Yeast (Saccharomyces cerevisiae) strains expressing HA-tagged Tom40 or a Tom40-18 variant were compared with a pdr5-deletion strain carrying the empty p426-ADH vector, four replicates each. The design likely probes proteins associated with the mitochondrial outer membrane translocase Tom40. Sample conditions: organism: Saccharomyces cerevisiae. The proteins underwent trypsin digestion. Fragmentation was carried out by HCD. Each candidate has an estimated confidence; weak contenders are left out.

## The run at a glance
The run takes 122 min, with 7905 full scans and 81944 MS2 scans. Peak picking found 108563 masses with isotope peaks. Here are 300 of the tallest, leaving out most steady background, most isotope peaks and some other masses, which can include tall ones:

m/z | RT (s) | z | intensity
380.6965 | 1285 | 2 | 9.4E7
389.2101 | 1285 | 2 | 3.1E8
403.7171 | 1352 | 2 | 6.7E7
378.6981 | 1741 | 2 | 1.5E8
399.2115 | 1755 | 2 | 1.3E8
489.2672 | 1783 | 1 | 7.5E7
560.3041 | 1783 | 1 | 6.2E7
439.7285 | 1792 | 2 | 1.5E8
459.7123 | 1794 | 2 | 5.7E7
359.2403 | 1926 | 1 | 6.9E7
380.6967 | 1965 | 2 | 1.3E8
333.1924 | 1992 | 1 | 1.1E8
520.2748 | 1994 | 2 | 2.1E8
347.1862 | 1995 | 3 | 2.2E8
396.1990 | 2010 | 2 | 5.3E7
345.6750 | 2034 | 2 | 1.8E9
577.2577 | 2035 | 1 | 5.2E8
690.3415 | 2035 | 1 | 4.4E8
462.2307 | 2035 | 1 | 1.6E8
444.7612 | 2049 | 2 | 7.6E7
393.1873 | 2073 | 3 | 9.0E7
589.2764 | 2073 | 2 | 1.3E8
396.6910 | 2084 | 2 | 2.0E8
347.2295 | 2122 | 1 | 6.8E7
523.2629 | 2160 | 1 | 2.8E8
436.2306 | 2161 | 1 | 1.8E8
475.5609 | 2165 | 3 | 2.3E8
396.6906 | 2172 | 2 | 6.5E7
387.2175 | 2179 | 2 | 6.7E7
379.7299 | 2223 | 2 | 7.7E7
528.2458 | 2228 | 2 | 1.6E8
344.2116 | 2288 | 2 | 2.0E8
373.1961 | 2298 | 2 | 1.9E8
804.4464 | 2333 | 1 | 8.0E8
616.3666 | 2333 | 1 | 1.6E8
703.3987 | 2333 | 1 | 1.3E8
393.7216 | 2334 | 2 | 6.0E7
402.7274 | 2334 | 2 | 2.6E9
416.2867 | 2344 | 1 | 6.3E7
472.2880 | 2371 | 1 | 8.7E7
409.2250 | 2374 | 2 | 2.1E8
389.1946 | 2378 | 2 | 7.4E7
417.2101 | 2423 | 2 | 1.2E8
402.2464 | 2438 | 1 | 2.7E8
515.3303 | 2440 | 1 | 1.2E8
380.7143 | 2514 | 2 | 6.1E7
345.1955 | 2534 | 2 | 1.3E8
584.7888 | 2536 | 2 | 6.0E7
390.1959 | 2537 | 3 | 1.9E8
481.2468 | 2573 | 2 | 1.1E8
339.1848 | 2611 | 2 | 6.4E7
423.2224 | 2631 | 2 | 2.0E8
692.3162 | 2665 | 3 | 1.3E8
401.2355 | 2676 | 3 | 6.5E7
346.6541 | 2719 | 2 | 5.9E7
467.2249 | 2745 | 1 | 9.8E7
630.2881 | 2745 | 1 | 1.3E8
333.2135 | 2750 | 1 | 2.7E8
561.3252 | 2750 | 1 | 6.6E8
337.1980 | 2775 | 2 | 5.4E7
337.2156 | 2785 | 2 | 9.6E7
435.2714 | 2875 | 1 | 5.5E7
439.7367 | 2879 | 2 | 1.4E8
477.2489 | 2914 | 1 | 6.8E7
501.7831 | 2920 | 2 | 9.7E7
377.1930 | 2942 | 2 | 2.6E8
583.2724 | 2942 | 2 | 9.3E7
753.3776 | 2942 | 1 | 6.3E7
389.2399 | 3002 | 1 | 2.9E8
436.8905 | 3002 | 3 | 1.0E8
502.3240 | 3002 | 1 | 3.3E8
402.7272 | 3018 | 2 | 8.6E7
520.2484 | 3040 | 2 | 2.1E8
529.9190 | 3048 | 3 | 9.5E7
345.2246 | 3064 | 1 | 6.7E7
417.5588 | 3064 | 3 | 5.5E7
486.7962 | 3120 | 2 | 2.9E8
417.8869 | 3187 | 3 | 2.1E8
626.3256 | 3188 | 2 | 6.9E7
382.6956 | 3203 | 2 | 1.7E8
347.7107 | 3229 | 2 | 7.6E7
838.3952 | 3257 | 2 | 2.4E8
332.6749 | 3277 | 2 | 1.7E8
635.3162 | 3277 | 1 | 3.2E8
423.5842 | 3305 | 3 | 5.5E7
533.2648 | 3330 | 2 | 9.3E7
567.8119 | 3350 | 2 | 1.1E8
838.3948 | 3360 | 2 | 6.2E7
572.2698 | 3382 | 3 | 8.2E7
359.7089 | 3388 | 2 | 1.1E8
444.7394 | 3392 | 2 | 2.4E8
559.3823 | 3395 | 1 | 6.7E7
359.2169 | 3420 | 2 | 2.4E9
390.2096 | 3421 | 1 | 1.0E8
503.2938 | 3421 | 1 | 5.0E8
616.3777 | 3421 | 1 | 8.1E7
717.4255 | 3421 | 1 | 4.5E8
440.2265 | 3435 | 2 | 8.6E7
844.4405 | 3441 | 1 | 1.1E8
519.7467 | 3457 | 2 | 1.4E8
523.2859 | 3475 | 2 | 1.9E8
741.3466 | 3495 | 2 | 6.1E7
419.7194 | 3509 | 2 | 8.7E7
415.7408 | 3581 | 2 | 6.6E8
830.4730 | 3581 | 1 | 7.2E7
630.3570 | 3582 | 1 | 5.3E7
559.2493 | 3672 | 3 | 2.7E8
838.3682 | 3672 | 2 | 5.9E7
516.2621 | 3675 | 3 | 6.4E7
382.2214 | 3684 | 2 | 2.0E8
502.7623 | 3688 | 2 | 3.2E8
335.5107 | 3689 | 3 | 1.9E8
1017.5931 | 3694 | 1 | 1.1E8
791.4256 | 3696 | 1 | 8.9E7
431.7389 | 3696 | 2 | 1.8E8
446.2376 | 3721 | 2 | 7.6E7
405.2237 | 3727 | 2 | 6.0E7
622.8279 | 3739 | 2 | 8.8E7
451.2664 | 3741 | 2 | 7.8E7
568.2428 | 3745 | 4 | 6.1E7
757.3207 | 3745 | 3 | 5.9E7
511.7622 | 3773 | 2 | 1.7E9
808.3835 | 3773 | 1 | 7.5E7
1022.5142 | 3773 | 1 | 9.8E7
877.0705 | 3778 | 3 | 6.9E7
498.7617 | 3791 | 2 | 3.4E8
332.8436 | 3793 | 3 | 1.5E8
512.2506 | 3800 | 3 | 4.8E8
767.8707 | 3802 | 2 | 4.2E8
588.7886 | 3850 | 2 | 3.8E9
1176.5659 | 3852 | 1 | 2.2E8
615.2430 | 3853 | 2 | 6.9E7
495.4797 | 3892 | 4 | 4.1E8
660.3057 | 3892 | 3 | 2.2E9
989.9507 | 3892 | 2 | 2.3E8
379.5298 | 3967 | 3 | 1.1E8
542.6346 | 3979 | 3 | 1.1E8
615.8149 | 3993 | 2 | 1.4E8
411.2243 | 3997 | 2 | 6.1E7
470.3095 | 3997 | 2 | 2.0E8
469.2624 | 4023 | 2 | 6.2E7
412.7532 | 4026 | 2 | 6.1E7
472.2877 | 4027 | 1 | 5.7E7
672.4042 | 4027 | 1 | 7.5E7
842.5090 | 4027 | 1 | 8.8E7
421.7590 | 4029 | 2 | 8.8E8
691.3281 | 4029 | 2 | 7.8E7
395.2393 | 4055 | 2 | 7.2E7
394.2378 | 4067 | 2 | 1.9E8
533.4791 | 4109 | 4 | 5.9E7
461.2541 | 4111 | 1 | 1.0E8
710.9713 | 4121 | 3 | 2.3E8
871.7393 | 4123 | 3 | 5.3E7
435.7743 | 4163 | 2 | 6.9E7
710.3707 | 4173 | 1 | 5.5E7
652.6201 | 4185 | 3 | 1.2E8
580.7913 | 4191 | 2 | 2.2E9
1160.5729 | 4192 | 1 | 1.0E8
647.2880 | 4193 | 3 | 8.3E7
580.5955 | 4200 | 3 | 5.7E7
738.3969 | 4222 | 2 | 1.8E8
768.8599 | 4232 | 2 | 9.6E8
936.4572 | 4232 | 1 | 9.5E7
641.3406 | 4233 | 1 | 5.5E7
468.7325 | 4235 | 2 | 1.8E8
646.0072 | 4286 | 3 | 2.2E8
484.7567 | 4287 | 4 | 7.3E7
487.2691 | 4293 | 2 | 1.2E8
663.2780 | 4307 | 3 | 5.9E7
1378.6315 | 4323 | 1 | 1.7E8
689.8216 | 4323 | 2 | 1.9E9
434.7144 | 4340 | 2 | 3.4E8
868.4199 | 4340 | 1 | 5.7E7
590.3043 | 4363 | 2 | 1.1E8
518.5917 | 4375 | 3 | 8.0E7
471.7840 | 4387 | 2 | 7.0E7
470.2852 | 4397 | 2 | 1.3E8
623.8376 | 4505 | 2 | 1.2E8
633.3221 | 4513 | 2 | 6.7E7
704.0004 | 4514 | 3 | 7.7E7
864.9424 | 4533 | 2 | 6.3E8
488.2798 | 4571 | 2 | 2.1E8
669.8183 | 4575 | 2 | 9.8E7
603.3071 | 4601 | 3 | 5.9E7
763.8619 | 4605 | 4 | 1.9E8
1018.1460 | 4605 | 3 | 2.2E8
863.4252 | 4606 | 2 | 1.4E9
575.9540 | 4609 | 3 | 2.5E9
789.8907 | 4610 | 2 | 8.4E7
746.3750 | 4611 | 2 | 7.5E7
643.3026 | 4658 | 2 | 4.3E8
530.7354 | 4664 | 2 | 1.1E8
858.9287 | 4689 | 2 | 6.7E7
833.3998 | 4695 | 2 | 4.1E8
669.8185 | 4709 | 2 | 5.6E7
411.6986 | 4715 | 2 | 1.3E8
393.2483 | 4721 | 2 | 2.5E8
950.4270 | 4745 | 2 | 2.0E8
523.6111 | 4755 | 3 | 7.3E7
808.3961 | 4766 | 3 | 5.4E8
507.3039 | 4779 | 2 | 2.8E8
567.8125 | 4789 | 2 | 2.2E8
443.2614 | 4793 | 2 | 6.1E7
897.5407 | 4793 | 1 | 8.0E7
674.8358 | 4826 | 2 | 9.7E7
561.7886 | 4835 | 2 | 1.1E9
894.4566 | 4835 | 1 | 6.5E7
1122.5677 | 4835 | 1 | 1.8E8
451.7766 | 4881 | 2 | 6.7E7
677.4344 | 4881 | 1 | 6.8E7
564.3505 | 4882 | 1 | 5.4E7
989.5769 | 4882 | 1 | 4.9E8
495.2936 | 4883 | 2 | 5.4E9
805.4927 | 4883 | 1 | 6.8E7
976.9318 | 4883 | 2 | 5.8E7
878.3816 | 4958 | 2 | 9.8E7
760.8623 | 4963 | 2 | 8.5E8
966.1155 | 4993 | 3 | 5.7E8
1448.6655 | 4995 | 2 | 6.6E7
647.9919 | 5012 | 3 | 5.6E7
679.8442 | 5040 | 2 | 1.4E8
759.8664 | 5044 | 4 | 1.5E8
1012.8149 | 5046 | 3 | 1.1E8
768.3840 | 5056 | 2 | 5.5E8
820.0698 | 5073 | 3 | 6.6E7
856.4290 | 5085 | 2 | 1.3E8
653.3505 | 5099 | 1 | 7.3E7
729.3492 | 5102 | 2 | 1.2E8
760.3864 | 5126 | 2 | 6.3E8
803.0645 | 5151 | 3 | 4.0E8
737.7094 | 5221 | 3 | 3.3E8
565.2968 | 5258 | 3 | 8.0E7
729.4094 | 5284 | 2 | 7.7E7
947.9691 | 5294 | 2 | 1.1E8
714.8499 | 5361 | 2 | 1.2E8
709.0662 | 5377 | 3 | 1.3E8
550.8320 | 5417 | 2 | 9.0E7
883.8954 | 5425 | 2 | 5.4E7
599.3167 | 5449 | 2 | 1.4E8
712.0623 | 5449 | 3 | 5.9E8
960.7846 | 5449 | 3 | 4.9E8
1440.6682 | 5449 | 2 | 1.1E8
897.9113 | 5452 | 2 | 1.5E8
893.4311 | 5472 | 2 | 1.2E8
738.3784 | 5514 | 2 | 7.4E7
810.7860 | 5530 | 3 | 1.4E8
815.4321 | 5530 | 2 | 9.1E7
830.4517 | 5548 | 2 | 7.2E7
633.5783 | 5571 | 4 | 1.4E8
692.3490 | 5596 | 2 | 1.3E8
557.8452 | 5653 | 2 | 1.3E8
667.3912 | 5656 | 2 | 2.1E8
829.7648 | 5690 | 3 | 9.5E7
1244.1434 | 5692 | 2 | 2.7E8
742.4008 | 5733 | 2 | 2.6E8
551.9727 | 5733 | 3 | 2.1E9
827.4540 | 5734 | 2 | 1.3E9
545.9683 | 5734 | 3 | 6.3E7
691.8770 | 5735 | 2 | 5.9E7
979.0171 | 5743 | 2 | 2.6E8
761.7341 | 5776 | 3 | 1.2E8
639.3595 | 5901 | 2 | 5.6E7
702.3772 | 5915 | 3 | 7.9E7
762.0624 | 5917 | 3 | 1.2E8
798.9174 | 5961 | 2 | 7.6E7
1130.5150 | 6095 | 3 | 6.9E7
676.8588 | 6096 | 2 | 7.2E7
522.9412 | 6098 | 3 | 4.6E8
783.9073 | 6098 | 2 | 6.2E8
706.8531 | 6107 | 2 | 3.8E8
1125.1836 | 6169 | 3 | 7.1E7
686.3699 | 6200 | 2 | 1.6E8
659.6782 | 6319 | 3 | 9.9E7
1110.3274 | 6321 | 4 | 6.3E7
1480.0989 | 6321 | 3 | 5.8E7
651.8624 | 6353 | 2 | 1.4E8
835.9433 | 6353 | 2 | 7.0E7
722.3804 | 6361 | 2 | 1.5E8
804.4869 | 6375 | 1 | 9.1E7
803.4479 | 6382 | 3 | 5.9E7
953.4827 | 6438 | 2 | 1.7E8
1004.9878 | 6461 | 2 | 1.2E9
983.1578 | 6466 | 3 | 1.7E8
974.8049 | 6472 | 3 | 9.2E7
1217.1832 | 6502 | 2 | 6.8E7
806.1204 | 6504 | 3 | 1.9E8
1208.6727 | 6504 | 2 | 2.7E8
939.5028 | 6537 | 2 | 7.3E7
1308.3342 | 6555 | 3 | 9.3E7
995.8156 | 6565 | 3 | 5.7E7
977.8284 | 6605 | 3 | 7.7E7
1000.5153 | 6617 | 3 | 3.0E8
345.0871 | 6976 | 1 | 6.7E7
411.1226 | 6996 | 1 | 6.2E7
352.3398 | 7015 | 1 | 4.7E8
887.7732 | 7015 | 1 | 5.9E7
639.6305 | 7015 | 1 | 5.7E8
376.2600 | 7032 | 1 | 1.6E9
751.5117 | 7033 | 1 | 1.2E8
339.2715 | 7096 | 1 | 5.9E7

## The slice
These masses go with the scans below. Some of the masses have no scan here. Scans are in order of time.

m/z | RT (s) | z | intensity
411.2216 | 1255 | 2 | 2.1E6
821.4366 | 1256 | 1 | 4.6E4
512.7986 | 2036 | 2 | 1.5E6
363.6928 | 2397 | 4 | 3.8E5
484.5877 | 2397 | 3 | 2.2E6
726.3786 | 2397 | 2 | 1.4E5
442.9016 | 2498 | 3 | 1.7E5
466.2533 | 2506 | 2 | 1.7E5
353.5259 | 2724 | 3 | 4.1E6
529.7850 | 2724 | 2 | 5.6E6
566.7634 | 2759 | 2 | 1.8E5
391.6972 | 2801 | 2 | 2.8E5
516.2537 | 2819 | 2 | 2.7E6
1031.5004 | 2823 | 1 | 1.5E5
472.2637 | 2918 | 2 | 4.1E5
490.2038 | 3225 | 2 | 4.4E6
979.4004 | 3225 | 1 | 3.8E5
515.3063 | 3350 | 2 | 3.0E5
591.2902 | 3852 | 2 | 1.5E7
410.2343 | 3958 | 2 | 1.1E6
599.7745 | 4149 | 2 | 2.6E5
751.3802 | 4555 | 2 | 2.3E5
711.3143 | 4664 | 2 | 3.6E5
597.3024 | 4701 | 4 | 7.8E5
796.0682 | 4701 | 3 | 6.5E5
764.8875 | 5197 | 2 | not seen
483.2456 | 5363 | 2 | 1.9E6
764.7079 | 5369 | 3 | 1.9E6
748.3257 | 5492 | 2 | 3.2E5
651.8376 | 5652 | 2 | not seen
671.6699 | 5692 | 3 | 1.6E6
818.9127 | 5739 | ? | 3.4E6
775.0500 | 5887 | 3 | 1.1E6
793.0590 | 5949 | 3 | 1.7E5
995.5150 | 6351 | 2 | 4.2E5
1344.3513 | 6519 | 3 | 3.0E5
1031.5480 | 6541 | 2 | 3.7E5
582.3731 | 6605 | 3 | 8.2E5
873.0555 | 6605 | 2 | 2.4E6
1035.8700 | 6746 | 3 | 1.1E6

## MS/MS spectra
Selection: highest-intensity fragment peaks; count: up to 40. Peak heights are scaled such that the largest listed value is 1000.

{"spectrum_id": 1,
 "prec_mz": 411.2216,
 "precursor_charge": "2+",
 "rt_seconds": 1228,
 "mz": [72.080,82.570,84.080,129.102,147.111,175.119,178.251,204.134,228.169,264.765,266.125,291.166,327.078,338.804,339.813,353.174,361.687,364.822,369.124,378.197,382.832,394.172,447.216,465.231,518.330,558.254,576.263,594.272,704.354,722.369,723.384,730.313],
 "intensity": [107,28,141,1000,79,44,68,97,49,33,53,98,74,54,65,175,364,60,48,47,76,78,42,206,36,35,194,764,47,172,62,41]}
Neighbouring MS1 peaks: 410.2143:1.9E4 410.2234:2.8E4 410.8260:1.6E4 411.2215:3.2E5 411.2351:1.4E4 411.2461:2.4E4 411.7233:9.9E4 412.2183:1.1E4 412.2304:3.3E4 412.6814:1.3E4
Ion assignments: y1 (147.111), y2 (204.134), y3 (291.166), y4 (378.197), y5 (465.231), y6 (594.272), y7 (722.369), y7(2+) (361.687), b2 (228.169), y1-H2O (129.102), y5-H2O (447.216), y6-H2O (576.263), y7-H2O (704.354), y7-NH3(2+) (353.174), imm V (72.080), imm K-NH3 (84.080)
Candidates, best first:
1. VKESSSGK 99%

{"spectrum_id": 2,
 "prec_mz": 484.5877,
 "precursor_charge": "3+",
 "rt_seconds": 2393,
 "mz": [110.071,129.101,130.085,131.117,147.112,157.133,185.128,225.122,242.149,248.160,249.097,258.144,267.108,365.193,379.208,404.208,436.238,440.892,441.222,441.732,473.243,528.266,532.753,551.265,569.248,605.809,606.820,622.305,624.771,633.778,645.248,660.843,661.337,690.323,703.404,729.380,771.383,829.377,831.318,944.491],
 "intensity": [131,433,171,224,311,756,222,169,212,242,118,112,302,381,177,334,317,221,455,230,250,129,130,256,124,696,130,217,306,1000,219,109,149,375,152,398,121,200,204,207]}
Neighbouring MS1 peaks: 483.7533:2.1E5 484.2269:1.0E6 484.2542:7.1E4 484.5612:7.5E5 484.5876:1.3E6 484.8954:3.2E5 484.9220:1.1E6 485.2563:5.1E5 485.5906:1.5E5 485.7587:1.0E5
Ion assignments: y1 (147.112), y6 (729.380), y6(2+) (365.193), y8 (944.491), y10(2+) (605.809), y10(3+) (404.208), b2 (242.149), b3 (379.208), b9(2+) (532.753), y1-H2O (129.101), y1-NH3 (130.085), y2-NH3 (258.144), y9-H2O(2+) (528.266), y11-H2O(2+) (660.843), b2-NH3 (225.122), imm H (110.071)
Candidates, best first:
1. LQHESKPDEIQK 99%

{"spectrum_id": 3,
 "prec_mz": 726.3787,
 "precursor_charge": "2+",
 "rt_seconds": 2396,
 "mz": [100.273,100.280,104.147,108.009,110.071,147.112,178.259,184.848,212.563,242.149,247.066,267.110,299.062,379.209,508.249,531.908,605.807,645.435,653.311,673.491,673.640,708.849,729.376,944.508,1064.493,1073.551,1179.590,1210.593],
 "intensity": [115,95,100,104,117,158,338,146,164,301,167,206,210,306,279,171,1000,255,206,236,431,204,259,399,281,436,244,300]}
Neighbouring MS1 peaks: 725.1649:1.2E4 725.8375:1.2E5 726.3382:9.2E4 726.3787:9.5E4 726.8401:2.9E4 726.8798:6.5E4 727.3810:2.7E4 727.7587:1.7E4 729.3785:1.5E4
Same neutral mass as scan 2, in a different charge state and at about the same time. Shared peaks include that scan's b2, b3, y1, y6, y8 and y10(2+).
Ion assignments: y1 (147.112), y6 (729.376), y8 (944.508), y9 (1073.551), y10 (1210.593), y10(2+) (605.807), b2 (242.149), b3 (379.209), b4 (508.249), b9 (1064.493), int HE (267.110), imm H (110.071)
Candidates, best first:
1. LQHESKPDEIQK 99%

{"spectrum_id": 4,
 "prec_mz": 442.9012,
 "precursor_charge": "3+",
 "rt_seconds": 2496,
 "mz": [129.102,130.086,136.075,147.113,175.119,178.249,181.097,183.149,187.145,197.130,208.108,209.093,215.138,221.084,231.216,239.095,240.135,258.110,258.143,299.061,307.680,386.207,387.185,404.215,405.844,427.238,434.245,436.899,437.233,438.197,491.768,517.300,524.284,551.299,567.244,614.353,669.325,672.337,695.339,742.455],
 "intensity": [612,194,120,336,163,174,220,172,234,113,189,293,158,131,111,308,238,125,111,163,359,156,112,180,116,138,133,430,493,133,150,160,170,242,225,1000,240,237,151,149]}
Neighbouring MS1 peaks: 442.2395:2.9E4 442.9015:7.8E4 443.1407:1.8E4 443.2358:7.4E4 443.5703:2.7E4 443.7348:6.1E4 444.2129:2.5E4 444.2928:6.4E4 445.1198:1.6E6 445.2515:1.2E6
Ion assignments: y1 (147.113), y3 (404.215), y4 (517.300), y5 (614.353), y5(2+) (307.680), y6 (742.455), y9(2+) (551.299), y1-H2O (129.102), y1-NH3 (130.086), y2-H2O (258.143), y3-H2O (386.207), y3-NH3 (387.185), y7-H2O(2+) (427.238), y8-H2O(2+) (491.768), b2-H2O (208.108), b2-NH3 (209.093), b4-H2O (438.197), b5-H2O (567.244), b6-H2O (695.339), precursor-H2O(3+) (436.899), precursor-NH3(3+) (437.233), int QE (258.110)
Candidates, best first:
1. QPTEEKPIQEK 99%

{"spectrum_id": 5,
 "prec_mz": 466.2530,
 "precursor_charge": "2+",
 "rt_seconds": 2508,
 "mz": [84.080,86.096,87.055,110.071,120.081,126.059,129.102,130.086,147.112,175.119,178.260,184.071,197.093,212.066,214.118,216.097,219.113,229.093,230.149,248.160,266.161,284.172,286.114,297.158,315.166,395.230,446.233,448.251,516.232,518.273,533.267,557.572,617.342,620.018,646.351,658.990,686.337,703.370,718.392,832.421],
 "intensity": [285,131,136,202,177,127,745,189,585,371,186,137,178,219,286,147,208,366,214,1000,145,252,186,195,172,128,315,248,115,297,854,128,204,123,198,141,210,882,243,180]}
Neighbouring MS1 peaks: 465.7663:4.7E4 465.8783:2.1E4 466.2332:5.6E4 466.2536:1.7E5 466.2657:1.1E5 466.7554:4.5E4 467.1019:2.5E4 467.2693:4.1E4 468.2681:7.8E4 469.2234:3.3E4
Ion assignments: y1 (147.112), y2 (284.172), y4 (518.273), y5 (617.342), y6 (718.392), y7 (832.421), b2 (214.118), b3 (315.166), y1-H2O (129.102), y1-NH3 (130.086), y2-H2O (266.161), b2-NH3 (197.093), b3-H2O (297.158), imm K-NH3 (84.080), imm N (87.055), imm H (110.071)
Candidates, best first:
1. VNTVAYHK 99%
Looks chimeric with: NNGISPSSR, charge 2, m/z 466.23; its peaks: y1 (175.119), b2 (229.093), b3 (286.114), y4 (446.233), y5 (533.267), y6 (646.351), y7 (703.370)

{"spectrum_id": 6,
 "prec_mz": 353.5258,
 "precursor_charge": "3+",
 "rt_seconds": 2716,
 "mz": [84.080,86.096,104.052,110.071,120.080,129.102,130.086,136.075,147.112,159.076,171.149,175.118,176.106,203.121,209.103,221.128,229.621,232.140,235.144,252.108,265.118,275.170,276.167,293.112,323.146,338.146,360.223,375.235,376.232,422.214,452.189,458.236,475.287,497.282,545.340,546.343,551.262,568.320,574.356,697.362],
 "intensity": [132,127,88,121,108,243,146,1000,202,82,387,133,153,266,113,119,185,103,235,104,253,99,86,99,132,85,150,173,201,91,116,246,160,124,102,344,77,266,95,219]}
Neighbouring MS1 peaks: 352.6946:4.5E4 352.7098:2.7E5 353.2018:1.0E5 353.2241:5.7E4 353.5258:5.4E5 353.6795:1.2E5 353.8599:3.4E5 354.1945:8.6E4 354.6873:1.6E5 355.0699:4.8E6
Ion assignments: y1 (147.112), y3 (360.223), y4 (497.282), y5 (568.320), y6 (697.362), y1-H2O (129.102), y1-NH3 (130.086), a2 (171.149), int AHN (323.146), int EAH (338.146), int AHNV (422.214), int EAHN (452.189), imm K-NH3 (84.080), imm H (110.071), imm Y (136.075)
Candidates, best first:
1. VVYEAHNVK 99%

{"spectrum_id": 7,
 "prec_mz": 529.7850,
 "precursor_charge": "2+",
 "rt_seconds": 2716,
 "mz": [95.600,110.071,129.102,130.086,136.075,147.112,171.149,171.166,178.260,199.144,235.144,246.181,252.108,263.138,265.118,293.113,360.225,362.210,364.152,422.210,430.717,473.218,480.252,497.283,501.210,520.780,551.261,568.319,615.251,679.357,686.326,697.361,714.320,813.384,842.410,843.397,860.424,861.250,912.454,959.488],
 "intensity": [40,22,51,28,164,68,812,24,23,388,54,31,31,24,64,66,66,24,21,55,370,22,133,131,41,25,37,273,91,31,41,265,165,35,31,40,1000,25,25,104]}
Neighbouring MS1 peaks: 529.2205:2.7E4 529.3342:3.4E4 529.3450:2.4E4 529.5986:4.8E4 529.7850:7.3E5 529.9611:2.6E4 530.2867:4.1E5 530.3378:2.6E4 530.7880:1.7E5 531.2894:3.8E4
The same neutral mass as scan 6, in a different charge state and at about the same time. Recurring here: that scan's y1, y3, y4, y5 and y6.
Ion assignments: y1 (147.112), y2 (246.181), y3 (360.225), y4 (497.283), y5 (568.319), y6 (697.361), y7 (860.424), y7(2+) (430.717), y8 (959.488), y8(2+) (480.252), b2 (199.144), b3 (362.210), b7 (813.384), b8 (912.454), y1-H2O (129.102), y1-NH3 (130.086), y6-H2O (679.357), y7-H2O (842.410), y7-NH3 (843.397), a2 (171.149), precursor-H2O(2+) (520.780), int VY-CO (235.144), int HN (252.108), int VY (263.138), int YE-CO (265.118), int YE (293.113), int YEA (364.152), int YEAH (501.210), imm H (110.071), imm Y (136.075)
Candidates, best first:
1. VVYEAHNVK 99%

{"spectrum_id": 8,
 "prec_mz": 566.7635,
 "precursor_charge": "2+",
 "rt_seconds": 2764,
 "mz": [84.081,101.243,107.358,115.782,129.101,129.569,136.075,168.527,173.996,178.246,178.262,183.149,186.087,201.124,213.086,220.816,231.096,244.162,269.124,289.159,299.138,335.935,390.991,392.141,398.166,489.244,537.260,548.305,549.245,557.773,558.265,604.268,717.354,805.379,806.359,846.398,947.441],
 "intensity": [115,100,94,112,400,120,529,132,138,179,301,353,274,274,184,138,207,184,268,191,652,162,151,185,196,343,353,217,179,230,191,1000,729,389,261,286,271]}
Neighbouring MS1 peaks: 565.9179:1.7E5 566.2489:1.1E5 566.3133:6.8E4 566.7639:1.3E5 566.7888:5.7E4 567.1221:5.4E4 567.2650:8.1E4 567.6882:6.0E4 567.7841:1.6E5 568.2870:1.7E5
Ion assignments: y2 (289.159), y4 (489.244), y5 (604.268), y6 (717.354), y7 (846.398), y8 (947.441), b2 (186.087), b3-H2O (269.124), b4-H2O (398.166)
Candidates, best first:
1. ANTEIN(deam)AENR 98%

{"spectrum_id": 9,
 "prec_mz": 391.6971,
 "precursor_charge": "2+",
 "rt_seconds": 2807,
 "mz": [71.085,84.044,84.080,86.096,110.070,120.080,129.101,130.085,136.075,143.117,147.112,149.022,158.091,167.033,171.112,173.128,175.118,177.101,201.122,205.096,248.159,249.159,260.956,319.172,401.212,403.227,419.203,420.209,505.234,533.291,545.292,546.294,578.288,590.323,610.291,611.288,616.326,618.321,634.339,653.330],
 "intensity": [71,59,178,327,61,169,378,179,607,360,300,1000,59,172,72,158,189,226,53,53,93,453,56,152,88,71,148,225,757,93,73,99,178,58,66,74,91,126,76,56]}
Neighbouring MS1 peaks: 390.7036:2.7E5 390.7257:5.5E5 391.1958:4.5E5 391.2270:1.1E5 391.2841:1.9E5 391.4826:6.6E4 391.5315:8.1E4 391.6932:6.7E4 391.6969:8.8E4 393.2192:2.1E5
Ion assignments: y1 (147.112), y5 (578.288), b2 (205.096), b5 (505.234), y1-H2O (129.101), y1-NH3 (130.085), a2 (177.101), imm K-NH3 (84.080), imm F (120.080)
Candidates, best first:
1. FGKDGMK 35%
2. YIGEGSR selected as M+1 35%

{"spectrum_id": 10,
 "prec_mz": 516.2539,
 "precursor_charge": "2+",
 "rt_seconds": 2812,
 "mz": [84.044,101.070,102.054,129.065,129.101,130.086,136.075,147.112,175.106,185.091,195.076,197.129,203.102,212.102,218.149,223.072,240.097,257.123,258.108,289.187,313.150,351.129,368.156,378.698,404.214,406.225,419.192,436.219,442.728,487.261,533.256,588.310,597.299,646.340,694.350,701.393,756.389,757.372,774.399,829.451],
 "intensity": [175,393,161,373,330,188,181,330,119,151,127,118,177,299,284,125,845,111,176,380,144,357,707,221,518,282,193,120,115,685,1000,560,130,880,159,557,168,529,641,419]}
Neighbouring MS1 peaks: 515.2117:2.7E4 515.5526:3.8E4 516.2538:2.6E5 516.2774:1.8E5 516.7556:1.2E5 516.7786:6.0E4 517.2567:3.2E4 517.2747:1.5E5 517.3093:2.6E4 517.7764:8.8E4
Ion assignments: y1 (147.112), y2 (218.149), y3 (289.187), y4 (404.214), y5 (533.256), y6 (646.340), y7 (774.399), b2 (258.108), y1-H2O (129.101), y1-NH3 (130.086), y7-H2O (756.389), y7-NH3 (757.372), y7-H2O(2+) (378.698), y8-H2O(2+) (442.728), b2-H2O (240.097), b3-H2O (368.156), a1 (102.054), int QQ (257.123), imm E-H2O (84.044), imm Q (101.070)
Candidates, best first:
1. EQQLEDAAK 99%

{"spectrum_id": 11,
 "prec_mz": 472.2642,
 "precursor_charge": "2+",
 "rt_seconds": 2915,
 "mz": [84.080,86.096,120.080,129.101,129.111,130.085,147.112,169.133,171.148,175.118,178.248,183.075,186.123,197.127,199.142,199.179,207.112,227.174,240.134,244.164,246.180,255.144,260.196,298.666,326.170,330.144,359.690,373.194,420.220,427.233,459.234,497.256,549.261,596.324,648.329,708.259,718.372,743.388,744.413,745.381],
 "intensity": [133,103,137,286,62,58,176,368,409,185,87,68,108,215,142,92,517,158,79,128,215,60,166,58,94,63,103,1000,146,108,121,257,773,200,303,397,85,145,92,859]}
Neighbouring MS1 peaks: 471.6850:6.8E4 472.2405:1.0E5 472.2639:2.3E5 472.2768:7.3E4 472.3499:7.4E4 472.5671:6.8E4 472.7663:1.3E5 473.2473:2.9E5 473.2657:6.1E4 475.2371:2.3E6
Ion assignments: y1 (175.118), y4 (420.220), y5 (549.261), y6 (648.329), y7 (745.381), y7(2+) (373.194), b2 (199.142), a2 (171.148), int VP-CO (169.133), int VP (197.127), int PVE (326.170), imm R (129.111)
Candidates, best first:
1. VVPVESSAR 90%

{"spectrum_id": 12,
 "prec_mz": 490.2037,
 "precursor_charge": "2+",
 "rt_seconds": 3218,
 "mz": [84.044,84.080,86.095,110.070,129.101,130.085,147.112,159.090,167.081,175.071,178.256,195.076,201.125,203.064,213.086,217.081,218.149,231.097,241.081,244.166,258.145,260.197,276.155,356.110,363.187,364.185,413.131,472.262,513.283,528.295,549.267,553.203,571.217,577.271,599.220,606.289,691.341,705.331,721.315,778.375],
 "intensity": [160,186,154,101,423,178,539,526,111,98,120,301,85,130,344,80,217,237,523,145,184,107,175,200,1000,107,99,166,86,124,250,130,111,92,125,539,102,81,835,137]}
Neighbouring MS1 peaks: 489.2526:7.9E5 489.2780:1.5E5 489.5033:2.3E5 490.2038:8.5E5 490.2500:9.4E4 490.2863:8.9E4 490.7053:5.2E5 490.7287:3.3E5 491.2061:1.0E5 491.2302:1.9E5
Ion assignments: y1 (147.112), y2 (276.155), y3 (363.187), y4 (549.267), y5 (606.289), y6 (721.315), y1-H2O (129.101), y1-NH3 (130.085), y2-H2O (258.145), b2-H2O (241.081), b3-H2O (356.110), b4-H2O (413.131), a2 (231.097), int SE (217.081), imm E-H2O (84.044), imm K-NH3 (84.080), imm W (159.090)
Candidates, best first:
1. EEDGWSEK 99%

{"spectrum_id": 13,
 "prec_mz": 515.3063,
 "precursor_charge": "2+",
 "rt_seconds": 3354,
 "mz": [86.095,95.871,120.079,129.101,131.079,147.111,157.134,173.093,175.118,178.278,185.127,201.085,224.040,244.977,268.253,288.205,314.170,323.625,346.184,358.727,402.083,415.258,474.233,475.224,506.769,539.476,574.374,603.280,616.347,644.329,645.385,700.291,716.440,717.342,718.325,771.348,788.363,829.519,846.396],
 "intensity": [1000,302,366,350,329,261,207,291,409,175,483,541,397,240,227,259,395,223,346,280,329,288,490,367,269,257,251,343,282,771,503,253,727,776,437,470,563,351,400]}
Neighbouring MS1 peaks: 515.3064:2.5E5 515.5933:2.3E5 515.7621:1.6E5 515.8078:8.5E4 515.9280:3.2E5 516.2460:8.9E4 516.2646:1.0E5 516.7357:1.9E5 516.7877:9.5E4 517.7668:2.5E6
Ion assignments: y1 (175.118), y5 (574.374), y7 (716.440), y7(2+) (358.727), y8 (829.519), y8(2+) (415.258), b2 (201.085), b3 (314.170), a2 (173.093), imm L/I (86.095)
Candidates, best first:
1. AELAAASLKR 90%

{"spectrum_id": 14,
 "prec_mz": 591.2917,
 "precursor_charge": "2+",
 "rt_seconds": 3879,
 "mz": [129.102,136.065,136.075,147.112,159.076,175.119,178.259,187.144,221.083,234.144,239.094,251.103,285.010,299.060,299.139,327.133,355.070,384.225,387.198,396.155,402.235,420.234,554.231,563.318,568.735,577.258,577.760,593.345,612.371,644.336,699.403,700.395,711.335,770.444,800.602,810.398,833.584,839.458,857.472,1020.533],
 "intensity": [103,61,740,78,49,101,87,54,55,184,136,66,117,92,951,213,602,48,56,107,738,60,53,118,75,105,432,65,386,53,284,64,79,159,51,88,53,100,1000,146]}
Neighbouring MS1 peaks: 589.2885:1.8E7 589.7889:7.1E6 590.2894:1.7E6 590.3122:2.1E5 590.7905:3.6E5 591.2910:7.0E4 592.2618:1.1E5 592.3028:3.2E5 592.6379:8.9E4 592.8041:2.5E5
Ion assignments: -
Candidates, best first: unknown

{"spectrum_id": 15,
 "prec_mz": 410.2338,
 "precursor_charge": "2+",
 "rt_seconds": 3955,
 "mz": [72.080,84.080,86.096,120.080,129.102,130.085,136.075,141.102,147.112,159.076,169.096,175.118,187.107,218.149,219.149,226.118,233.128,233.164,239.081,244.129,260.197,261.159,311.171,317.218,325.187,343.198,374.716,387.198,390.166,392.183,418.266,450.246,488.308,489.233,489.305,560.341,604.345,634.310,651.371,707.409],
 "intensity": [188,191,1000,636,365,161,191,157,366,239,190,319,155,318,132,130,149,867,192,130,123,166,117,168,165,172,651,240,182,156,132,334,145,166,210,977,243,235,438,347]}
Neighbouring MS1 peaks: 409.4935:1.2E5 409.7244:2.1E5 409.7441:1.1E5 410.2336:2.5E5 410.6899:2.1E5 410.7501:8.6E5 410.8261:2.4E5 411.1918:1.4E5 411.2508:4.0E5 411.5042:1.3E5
Ion assignments: y1 (147.112), y2 (260.197), y4 (488.308), y5 (651.371), y6(2+) (374.716), b2 (169.096), y1-H2O (129.102), y1-NH3 (130.085), a2 (141.102), int PYE (390.166), int YEV (392.183), int PYEV (489.233), imm V (72.080), imm K-NH3 (84.080), imm L/I (86.096), imm Y (136.075)
Candidates, best first:
1. APYEVLK 90%

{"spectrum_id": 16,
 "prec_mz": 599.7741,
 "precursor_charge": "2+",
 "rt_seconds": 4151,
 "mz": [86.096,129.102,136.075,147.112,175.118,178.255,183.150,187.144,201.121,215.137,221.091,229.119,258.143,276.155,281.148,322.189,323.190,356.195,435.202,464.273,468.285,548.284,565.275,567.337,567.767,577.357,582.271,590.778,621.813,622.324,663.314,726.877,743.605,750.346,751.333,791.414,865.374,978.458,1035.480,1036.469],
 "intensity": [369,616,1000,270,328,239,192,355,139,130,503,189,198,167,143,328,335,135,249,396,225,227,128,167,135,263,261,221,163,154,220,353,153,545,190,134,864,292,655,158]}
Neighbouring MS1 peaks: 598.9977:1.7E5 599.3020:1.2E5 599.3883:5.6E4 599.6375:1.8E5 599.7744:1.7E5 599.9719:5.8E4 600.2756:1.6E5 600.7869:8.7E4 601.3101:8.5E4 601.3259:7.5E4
Ion assignments: y1 (147.112), y3 (435.202), y4 (548.284), y5 (663.314), y6 (750.346), y7 (865.374), y8 (978.458), y9 (1035.480), b2 (221.091), y1-H2O (129.102), int LD (229.119), imm L/I (86.096), imm Y (136.075)
Candidates, best first:
1. YGLDSDLNC[+71.0371]K 90%

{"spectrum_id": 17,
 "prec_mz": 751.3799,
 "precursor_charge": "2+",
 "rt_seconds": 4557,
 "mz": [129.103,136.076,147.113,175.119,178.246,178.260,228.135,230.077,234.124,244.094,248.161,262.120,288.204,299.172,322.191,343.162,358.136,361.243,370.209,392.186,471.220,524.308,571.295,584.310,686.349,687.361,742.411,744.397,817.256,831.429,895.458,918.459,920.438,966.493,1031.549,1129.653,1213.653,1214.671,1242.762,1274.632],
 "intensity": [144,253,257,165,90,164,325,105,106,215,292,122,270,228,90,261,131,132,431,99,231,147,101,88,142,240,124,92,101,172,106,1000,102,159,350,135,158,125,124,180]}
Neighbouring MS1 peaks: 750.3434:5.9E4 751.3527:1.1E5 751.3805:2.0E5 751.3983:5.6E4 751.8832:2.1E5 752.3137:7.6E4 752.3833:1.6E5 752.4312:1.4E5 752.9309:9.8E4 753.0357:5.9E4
Ion assignments: y1 (147.113), y2 (248.161), y3 (361.243), y4 (524.308), y6 (744.397), y7 (831.429), y8 (918.459), y9 (1031.549), y11 (1274.632), b2 (228.135), b3 (343.162), b4 (471.220), b5 (584.310), y1-H2O (129.103), y10-H2O(2+) (571.295), int ND (230.077), int DQ (244.094), int NDQ (358.136), imm Y (136.076)
Candidates, best first:
1. LNDQISSGYYITK 99%

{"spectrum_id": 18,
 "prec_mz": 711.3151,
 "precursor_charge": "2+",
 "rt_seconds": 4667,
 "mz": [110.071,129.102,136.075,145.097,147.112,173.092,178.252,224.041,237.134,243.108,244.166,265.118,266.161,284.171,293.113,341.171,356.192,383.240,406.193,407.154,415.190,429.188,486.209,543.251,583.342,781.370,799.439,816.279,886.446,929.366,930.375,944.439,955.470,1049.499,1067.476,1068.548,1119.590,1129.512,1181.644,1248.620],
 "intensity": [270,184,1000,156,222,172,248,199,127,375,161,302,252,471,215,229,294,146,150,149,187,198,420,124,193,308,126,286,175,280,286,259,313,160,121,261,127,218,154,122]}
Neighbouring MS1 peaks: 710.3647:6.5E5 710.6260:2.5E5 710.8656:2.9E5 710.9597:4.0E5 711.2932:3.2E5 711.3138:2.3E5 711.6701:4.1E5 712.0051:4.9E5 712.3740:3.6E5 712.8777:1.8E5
Ion assignments: y1 (147.112), y4 (406.193), y7 (781.370), y8 (944.439), y10 (1129.512), b2 (293.113), b3 (407.154), y1-H2O (129.102), a2 (265.118), imm Y (136.075)
Candidates, best first:
1. YENAYFIDDSGK 99%

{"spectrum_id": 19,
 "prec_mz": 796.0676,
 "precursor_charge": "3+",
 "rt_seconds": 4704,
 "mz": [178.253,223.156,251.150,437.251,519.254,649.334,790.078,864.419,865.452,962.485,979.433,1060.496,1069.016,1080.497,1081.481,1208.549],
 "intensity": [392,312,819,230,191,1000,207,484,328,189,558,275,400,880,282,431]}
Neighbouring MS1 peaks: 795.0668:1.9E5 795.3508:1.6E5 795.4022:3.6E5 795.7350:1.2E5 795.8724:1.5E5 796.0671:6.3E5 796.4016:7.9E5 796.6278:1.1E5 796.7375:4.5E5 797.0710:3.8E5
Ion assignments: y3 (437.251), y5 (649.334), y7 (864.419), y8 (979.433), y9 (1080.497), y10 (1208.549), b2 (251.150), a2 (223.156), precursor-H2O(3+) (790.078)
Candidates, best first:
1. LHSELKLDELQTDNTPDYVR 90%

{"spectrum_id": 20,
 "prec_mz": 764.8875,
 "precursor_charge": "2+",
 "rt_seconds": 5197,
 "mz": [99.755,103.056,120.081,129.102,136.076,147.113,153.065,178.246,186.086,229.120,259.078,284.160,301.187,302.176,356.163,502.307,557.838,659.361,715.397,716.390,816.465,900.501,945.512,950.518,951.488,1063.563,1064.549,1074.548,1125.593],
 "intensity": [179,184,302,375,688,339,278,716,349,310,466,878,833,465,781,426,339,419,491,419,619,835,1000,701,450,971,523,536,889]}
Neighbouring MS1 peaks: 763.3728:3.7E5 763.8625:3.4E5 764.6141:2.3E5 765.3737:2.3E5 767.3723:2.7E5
Ion assignments: y1 (147.113), y5 (502.307), y8 (715.397), y9 (816.465), y10 (945.512), y11 (1074.548), b3 (356.163), y1-H2O (129.102)
Candidates, best first:
1. (pyro)-QMIVEETGGVAGQVK 99%

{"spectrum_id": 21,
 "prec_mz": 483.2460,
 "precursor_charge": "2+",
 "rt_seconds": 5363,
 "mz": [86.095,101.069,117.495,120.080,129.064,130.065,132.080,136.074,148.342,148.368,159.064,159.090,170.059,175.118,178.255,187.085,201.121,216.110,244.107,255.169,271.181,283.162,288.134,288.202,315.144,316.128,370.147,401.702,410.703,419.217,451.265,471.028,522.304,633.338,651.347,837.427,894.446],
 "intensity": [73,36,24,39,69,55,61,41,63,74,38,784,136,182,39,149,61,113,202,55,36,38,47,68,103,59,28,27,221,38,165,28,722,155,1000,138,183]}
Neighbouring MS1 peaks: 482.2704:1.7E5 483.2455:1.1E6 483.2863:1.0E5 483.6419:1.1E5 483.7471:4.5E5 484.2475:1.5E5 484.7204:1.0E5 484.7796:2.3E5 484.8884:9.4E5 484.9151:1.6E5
Ion assignments: y1 (175.118), y2 (288.202), y3 (451.265), y4 (522.304), y5 (651.347), y6 (837.427), y6(2+) (419.217), y7 (894.446), b2 (129.064), b3 (315.144), y2-NH3 (271.181), y5-H2O (633.338), y6-NH3(2+) (410.703), a2 (101.069), int GW (244.107), int WE-CO (288.134), int WE (316.128), imm L/I (86.095), imm Y (136.074), imm W (159.090)
Candidates, best first:
1. AGWEAYLR 99%

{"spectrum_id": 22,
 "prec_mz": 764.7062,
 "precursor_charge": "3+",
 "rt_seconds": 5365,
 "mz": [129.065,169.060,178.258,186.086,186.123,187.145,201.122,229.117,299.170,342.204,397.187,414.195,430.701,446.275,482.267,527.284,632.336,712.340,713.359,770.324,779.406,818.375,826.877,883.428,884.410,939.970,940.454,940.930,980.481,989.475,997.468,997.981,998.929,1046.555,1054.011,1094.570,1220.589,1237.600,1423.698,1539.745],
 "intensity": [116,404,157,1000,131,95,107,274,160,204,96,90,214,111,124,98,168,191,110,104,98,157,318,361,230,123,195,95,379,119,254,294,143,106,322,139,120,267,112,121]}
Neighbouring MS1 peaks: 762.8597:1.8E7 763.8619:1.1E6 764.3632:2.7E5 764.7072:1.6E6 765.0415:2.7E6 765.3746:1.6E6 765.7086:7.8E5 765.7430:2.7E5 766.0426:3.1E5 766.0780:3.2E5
Ion assignments: y4 (446.275), y6 (632.336), y7 (779.406), y9 (980.481), y12 (1237.600), y14 (1423.698), y14(2+) (712.340), y16(2+) (826.877), y17(2+) (883.428), y18(2+) (939.970), y19(2+) (997.468), y20(2+) (1054.011), b2 (186.086), b3 (299.170), b4 (414.195), b5 (527.284), y12-NH3 (1220.589), y16-NH3(2+) (818.375), b2-NH3 (169.060), int GK (186.123), int SL (201.122), int LD (229.117), int LDL (342.204)
Candidates, best first:
1. GQLDLINDGEGSLSNFADNGKK 99%

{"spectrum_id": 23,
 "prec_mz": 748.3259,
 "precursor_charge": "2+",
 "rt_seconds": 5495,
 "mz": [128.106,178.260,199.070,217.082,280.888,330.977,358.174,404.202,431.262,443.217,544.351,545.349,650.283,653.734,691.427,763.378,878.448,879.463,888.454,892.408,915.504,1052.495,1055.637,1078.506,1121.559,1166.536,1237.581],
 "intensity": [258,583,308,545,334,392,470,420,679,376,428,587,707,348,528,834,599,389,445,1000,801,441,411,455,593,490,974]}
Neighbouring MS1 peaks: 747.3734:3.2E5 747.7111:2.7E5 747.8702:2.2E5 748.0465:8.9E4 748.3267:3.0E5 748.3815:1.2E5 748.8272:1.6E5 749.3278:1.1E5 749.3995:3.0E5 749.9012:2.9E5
Ion assignments: y5 (650.283), y6 (763.378), y7 (892.408), y8 (1078.506), b2 (217.082), b2-H2O (199.070)
Candidates, best first:
1. DTSNWELSDSWR 90%

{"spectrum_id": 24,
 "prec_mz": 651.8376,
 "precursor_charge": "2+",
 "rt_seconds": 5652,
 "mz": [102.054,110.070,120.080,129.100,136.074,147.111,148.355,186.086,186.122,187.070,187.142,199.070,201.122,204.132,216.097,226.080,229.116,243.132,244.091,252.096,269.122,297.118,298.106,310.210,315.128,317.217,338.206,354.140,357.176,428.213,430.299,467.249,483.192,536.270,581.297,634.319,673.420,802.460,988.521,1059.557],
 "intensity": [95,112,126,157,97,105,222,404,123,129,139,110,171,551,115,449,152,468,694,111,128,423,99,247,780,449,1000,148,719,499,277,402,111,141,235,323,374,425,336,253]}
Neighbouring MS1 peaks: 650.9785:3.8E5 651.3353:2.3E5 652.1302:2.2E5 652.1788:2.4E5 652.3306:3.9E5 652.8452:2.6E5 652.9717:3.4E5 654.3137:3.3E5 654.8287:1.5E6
Ion assignments: y1 (147.111), y2 (204.132), y3 (317.217), y4 (430.299), y7 (673.420), y8 (802.460), y10 (988.521), y11 (1059.557), b2 (244.091), b3 (315.128), y1-H2O (129.100), y2-H2O (186.122), b2-H2O (226.080), b3-H2O (297.118), b4-H2O (354.140), a1 (102.054), a2 (216.097), int NA (186.086), int GE (187.070)
Candidates, best first:
1. ENAGEEGSVIIGK 90%

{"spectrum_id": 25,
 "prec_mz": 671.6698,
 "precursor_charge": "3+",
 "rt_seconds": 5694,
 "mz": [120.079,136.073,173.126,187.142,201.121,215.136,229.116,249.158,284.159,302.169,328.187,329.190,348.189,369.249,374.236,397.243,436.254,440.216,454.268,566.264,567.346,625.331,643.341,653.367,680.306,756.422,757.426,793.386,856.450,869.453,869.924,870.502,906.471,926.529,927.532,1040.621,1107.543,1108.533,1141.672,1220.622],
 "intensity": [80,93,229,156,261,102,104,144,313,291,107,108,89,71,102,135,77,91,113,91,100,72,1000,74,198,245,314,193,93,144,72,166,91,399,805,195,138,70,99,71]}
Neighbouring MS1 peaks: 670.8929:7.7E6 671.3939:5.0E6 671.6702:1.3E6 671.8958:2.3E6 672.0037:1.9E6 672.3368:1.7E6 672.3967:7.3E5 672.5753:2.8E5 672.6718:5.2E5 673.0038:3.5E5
Ion assignments: y3 (348.189), y5 (566.264), y6 (680.306), y7 (793.386), y8 (906.471), b10 (1107.543), b11 (1220.622), imm F (120.079)
Candidates, best first:
1. SKLEQTFGSELLNSMSNK 90%

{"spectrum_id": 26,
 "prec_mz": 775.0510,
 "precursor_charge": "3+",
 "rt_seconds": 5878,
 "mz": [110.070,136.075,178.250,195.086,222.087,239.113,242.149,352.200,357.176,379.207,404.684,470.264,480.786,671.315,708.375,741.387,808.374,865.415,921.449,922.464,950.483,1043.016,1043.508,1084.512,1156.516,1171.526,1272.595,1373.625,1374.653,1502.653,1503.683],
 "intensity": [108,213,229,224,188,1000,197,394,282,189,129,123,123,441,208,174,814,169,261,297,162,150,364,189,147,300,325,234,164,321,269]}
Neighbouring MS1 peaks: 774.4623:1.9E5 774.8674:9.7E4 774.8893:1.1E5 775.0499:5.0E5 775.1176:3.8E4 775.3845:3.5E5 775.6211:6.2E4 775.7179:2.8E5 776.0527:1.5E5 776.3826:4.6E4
Ion assignments: y3 (379.207), y5 (671.315), y6 (808.374), y6(2+) (404.684), y7 (921.449), y8 (1084.512), y10 (1272.595), y11 (1373.625), y15(2+) (922.464), y17(2+) (1043.016), b2 (239.113), b3 (352.200), b6 (708.375), b8 (950.483), int LQ (242.149), int LQD (357.176), imm H (110.070), imm Y (136.075)
Candidates, best first:
1. THLQDLIETTSYIHYEGFR 99%

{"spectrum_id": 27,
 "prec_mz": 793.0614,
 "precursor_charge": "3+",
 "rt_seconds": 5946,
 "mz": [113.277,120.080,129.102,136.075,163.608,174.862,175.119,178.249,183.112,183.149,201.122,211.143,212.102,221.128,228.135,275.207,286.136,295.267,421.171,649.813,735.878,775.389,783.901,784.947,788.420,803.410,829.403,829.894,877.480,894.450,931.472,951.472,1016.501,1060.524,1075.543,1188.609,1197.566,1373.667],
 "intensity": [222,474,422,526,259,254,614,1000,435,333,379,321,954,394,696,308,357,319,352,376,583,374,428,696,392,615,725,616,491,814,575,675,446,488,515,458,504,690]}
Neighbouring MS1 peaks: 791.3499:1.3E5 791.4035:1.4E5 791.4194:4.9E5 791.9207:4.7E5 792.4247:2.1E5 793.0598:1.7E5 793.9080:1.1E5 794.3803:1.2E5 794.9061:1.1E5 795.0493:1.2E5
Ion assignments: y1 (175.119), y6 (803.410), y7 (931.472), y8 (1060.524), y9 (1197.566), y10(2+) (649.813), y14(2+) (894.450), y15(2+) (951.472), y17(2+) (1075.543), b2 (228.135), y13-NH3(2+) (829.403), y16-NH3(2+) (1016.501), imm F (120.080)
Candidates, best first:
1. LNTFNLQTFTHEQWSNIQR 99%

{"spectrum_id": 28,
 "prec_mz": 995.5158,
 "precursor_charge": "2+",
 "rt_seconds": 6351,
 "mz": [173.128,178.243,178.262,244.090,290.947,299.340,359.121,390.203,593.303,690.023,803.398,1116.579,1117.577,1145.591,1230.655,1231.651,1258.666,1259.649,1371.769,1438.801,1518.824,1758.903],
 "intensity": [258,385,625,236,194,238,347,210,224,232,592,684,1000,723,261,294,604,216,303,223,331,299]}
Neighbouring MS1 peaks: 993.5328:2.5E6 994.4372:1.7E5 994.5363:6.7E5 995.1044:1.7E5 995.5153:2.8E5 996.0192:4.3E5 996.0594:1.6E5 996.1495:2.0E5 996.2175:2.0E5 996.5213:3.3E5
Ion assignments: y8 (803.398), y11 (1145.591), y12 (1258.666), y13 (1371.769), y14 (1518.824), b2 (244.090), b3 (359.121)
Candidates, best first:
1. DQDIFIITQIGSGVVNDR 90%

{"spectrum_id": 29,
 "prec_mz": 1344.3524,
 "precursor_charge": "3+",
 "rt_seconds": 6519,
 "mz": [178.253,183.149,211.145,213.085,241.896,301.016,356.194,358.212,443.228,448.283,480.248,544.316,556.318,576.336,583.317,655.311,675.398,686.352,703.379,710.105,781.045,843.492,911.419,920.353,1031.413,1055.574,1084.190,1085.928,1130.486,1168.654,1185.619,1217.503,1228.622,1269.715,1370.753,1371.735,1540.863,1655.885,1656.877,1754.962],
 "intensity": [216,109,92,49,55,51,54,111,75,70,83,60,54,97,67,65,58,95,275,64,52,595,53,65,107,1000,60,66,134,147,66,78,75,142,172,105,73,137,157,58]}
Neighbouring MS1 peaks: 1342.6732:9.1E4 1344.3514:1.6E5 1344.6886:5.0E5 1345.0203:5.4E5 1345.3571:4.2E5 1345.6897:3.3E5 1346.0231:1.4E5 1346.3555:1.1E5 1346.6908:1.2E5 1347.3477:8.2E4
Ion assignments: y4 (448.283), y5 (576.336), y6 (675.398), y8 (843.492), y10 (1055.574), y11 (1168.654), y12 (1269.715), y13 (1370.753), y15 (1540.863), y16 (1655.885), y17 (1754.962), b7 (703.379), b11 (1228.622), b7-NH3 (686.352), int PI-CO (183.149), int PI (211.145), int AANV (356.194), int PIF (358.212), int PDPAV (480.248), int PIEWE (655.311), y16 M+1 (1656.877)
Candidates, best first:
1. IFSAANVPIEWESC[+71.0371]DVSPIFVN[+0.9840]GLTTIPDPAVQSITK 90%

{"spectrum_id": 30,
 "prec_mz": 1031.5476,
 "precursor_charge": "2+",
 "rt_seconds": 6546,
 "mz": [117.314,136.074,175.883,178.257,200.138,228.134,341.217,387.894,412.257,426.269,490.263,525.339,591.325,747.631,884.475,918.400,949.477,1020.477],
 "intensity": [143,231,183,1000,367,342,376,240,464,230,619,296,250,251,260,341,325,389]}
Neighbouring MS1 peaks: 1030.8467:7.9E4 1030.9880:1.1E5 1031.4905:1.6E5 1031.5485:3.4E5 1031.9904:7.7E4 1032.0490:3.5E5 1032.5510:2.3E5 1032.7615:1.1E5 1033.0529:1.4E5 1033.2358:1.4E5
Ion assignments: y4 (490.263), y5 (591.325), y9 (1020.477), b2 (228.134), b3 (341.217), b4 (412.257), b5 (525.339), y4-CH4SO (426.269), a2 (200.138), imm Y (136.074)
Candidates, best first:
1. NILALYLQLAQDDTPM(ox)VK 90%

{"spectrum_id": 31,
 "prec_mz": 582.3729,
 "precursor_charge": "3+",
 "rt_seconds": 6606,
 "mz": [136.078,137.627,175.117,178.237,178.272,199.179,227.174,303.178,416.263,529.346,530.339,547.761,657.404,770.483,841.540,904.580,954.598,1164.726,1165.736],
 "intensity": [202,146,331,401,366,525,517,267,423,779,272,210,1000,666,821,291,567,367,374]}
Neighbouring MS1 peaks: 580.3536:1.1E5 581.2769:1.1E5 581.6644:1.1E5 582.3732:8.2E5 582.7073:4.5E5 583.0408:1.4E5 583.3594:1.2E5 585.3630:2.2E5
Ion assignments: y1 (175.117), y2 (303.178), y3 (416.263), y4 (529.346), y5 (657.404), y6 (770.483), y7 (841.540), y8 (954.598), y10 (1164.726), b2 (227.174), b9 (904.580), a2 (199.179), y10 M+1 (1165.736)
Candidates, best first:
1. ILVGPTPLLALQLIQR 99%

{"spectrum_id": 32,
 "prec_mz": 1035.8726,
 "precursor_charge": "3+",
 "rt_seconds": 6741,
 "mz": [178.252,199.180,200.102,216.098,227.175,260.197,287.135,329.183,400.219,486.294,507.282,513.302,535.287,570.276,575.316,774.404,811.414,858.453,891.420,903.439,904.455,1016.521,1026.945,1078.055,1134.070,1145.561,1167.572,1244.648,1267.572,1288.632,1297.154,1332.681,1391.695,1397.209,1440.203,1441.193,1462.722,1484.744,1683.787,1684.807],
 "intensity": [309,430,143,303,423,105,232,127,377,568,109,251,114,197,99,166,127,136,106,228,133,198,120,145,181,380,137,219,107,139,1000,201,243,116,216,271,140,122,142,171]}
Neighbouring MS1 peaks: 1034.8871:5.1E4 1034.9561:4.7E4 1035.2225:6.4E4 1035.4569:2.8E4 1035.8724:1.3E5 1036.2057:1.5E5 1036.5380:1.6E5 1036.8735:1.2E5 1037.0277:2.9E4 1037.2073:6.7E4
Ion assignments: y17(2+) (1016.521), y22(2+) (1297.154), b3 (216.098), b4 (287.135), b5 (400.219), b6 (513.302), y22-NH3(2+) (1288.632)
Candidates, best first:
1. GTGALIFVIDSQDDYMEALARLHLTVTR 60%

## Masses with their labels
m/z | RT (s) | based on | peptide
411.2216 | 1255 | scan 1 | VKESSSGK
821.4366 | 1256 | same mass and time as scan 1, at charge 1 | VKESSSGK
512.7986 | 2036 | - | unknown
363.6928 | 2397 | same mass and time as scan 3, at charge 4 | LQHESKPDEIQK
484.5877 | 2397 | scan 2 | LQHESKPDEIQK
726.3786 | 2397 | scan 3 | LQHESKPDEIQK
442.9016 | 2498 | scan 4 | QPTEEKPIQEK
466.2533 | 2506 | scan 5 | VNTVAYHK
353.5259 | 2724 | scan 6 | VVYEAHNVK
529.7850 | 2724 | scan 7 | VVYEAHNVK
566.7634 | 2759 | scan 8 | ANTEIN(deam)AENR
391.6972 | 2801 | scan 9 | FGKDGMK (only a guess)
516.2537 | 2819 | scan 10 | EQQLEDAAK
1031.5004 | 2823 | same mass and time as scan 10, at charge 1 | EQQLEDAAK
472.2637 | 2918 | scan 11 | VVPVESSAR
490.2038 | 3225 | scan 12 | EEDGWSEK
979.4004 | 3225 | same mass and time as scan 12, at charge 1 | EEDGWSEK
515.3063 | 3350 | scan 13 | AELAAASLKR
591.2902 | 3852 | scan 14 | unknown
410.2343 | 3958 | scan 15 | APYEVLK
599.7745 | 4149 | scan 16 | YGLDSDLNC[+71.0371]K
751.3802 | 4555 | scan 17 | LNDQISSGYYITK
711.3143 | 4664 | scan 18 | YENAYFIDDSGK
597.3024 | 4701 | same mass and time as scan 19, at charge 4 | LHSELKLDELQTDNTPDYVR
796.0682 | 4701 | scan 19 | LHSELKLDELQTDNTPDYVR
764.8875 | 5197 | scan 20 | (pyro)-QMIVEETGGVAGQVK
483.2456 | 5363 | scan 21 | AGWEAYLR
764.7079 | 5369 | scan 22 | GQLDLINDGEGSLSNFADNGKK
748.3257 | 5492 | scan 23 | DTSNWELSDSWR
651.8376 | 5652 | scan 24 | ENAGEEGSVIIGK
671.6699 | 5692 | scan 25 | SKLEQTFGSELLNSMSNK
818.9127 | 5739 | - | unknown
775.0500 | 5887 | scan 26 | THLQDLIETTSYIHYEGFR
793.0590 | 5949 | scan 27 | LNTFNLQTFTHEQWSNIQR
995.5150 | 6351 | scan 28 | DQDIFIITQIGSGVVNDR
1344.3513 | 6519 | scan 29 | IFSAANVPIEWESC[+71.0371]DVSPIFVN[+0.9840]GLTTIPDPAVQSITK
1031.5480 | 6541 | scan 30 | NILALYLQLAQDDTPM(ox)VK
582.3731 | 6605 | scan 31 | ILVGPTPLLALQLIQR
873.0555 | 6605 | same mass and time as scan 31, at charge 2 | ILVGPTPLLALQLIQR
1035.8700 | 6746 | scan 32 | GTGALIFVIDSQDDYMEALARLHLTVTR (uncertain)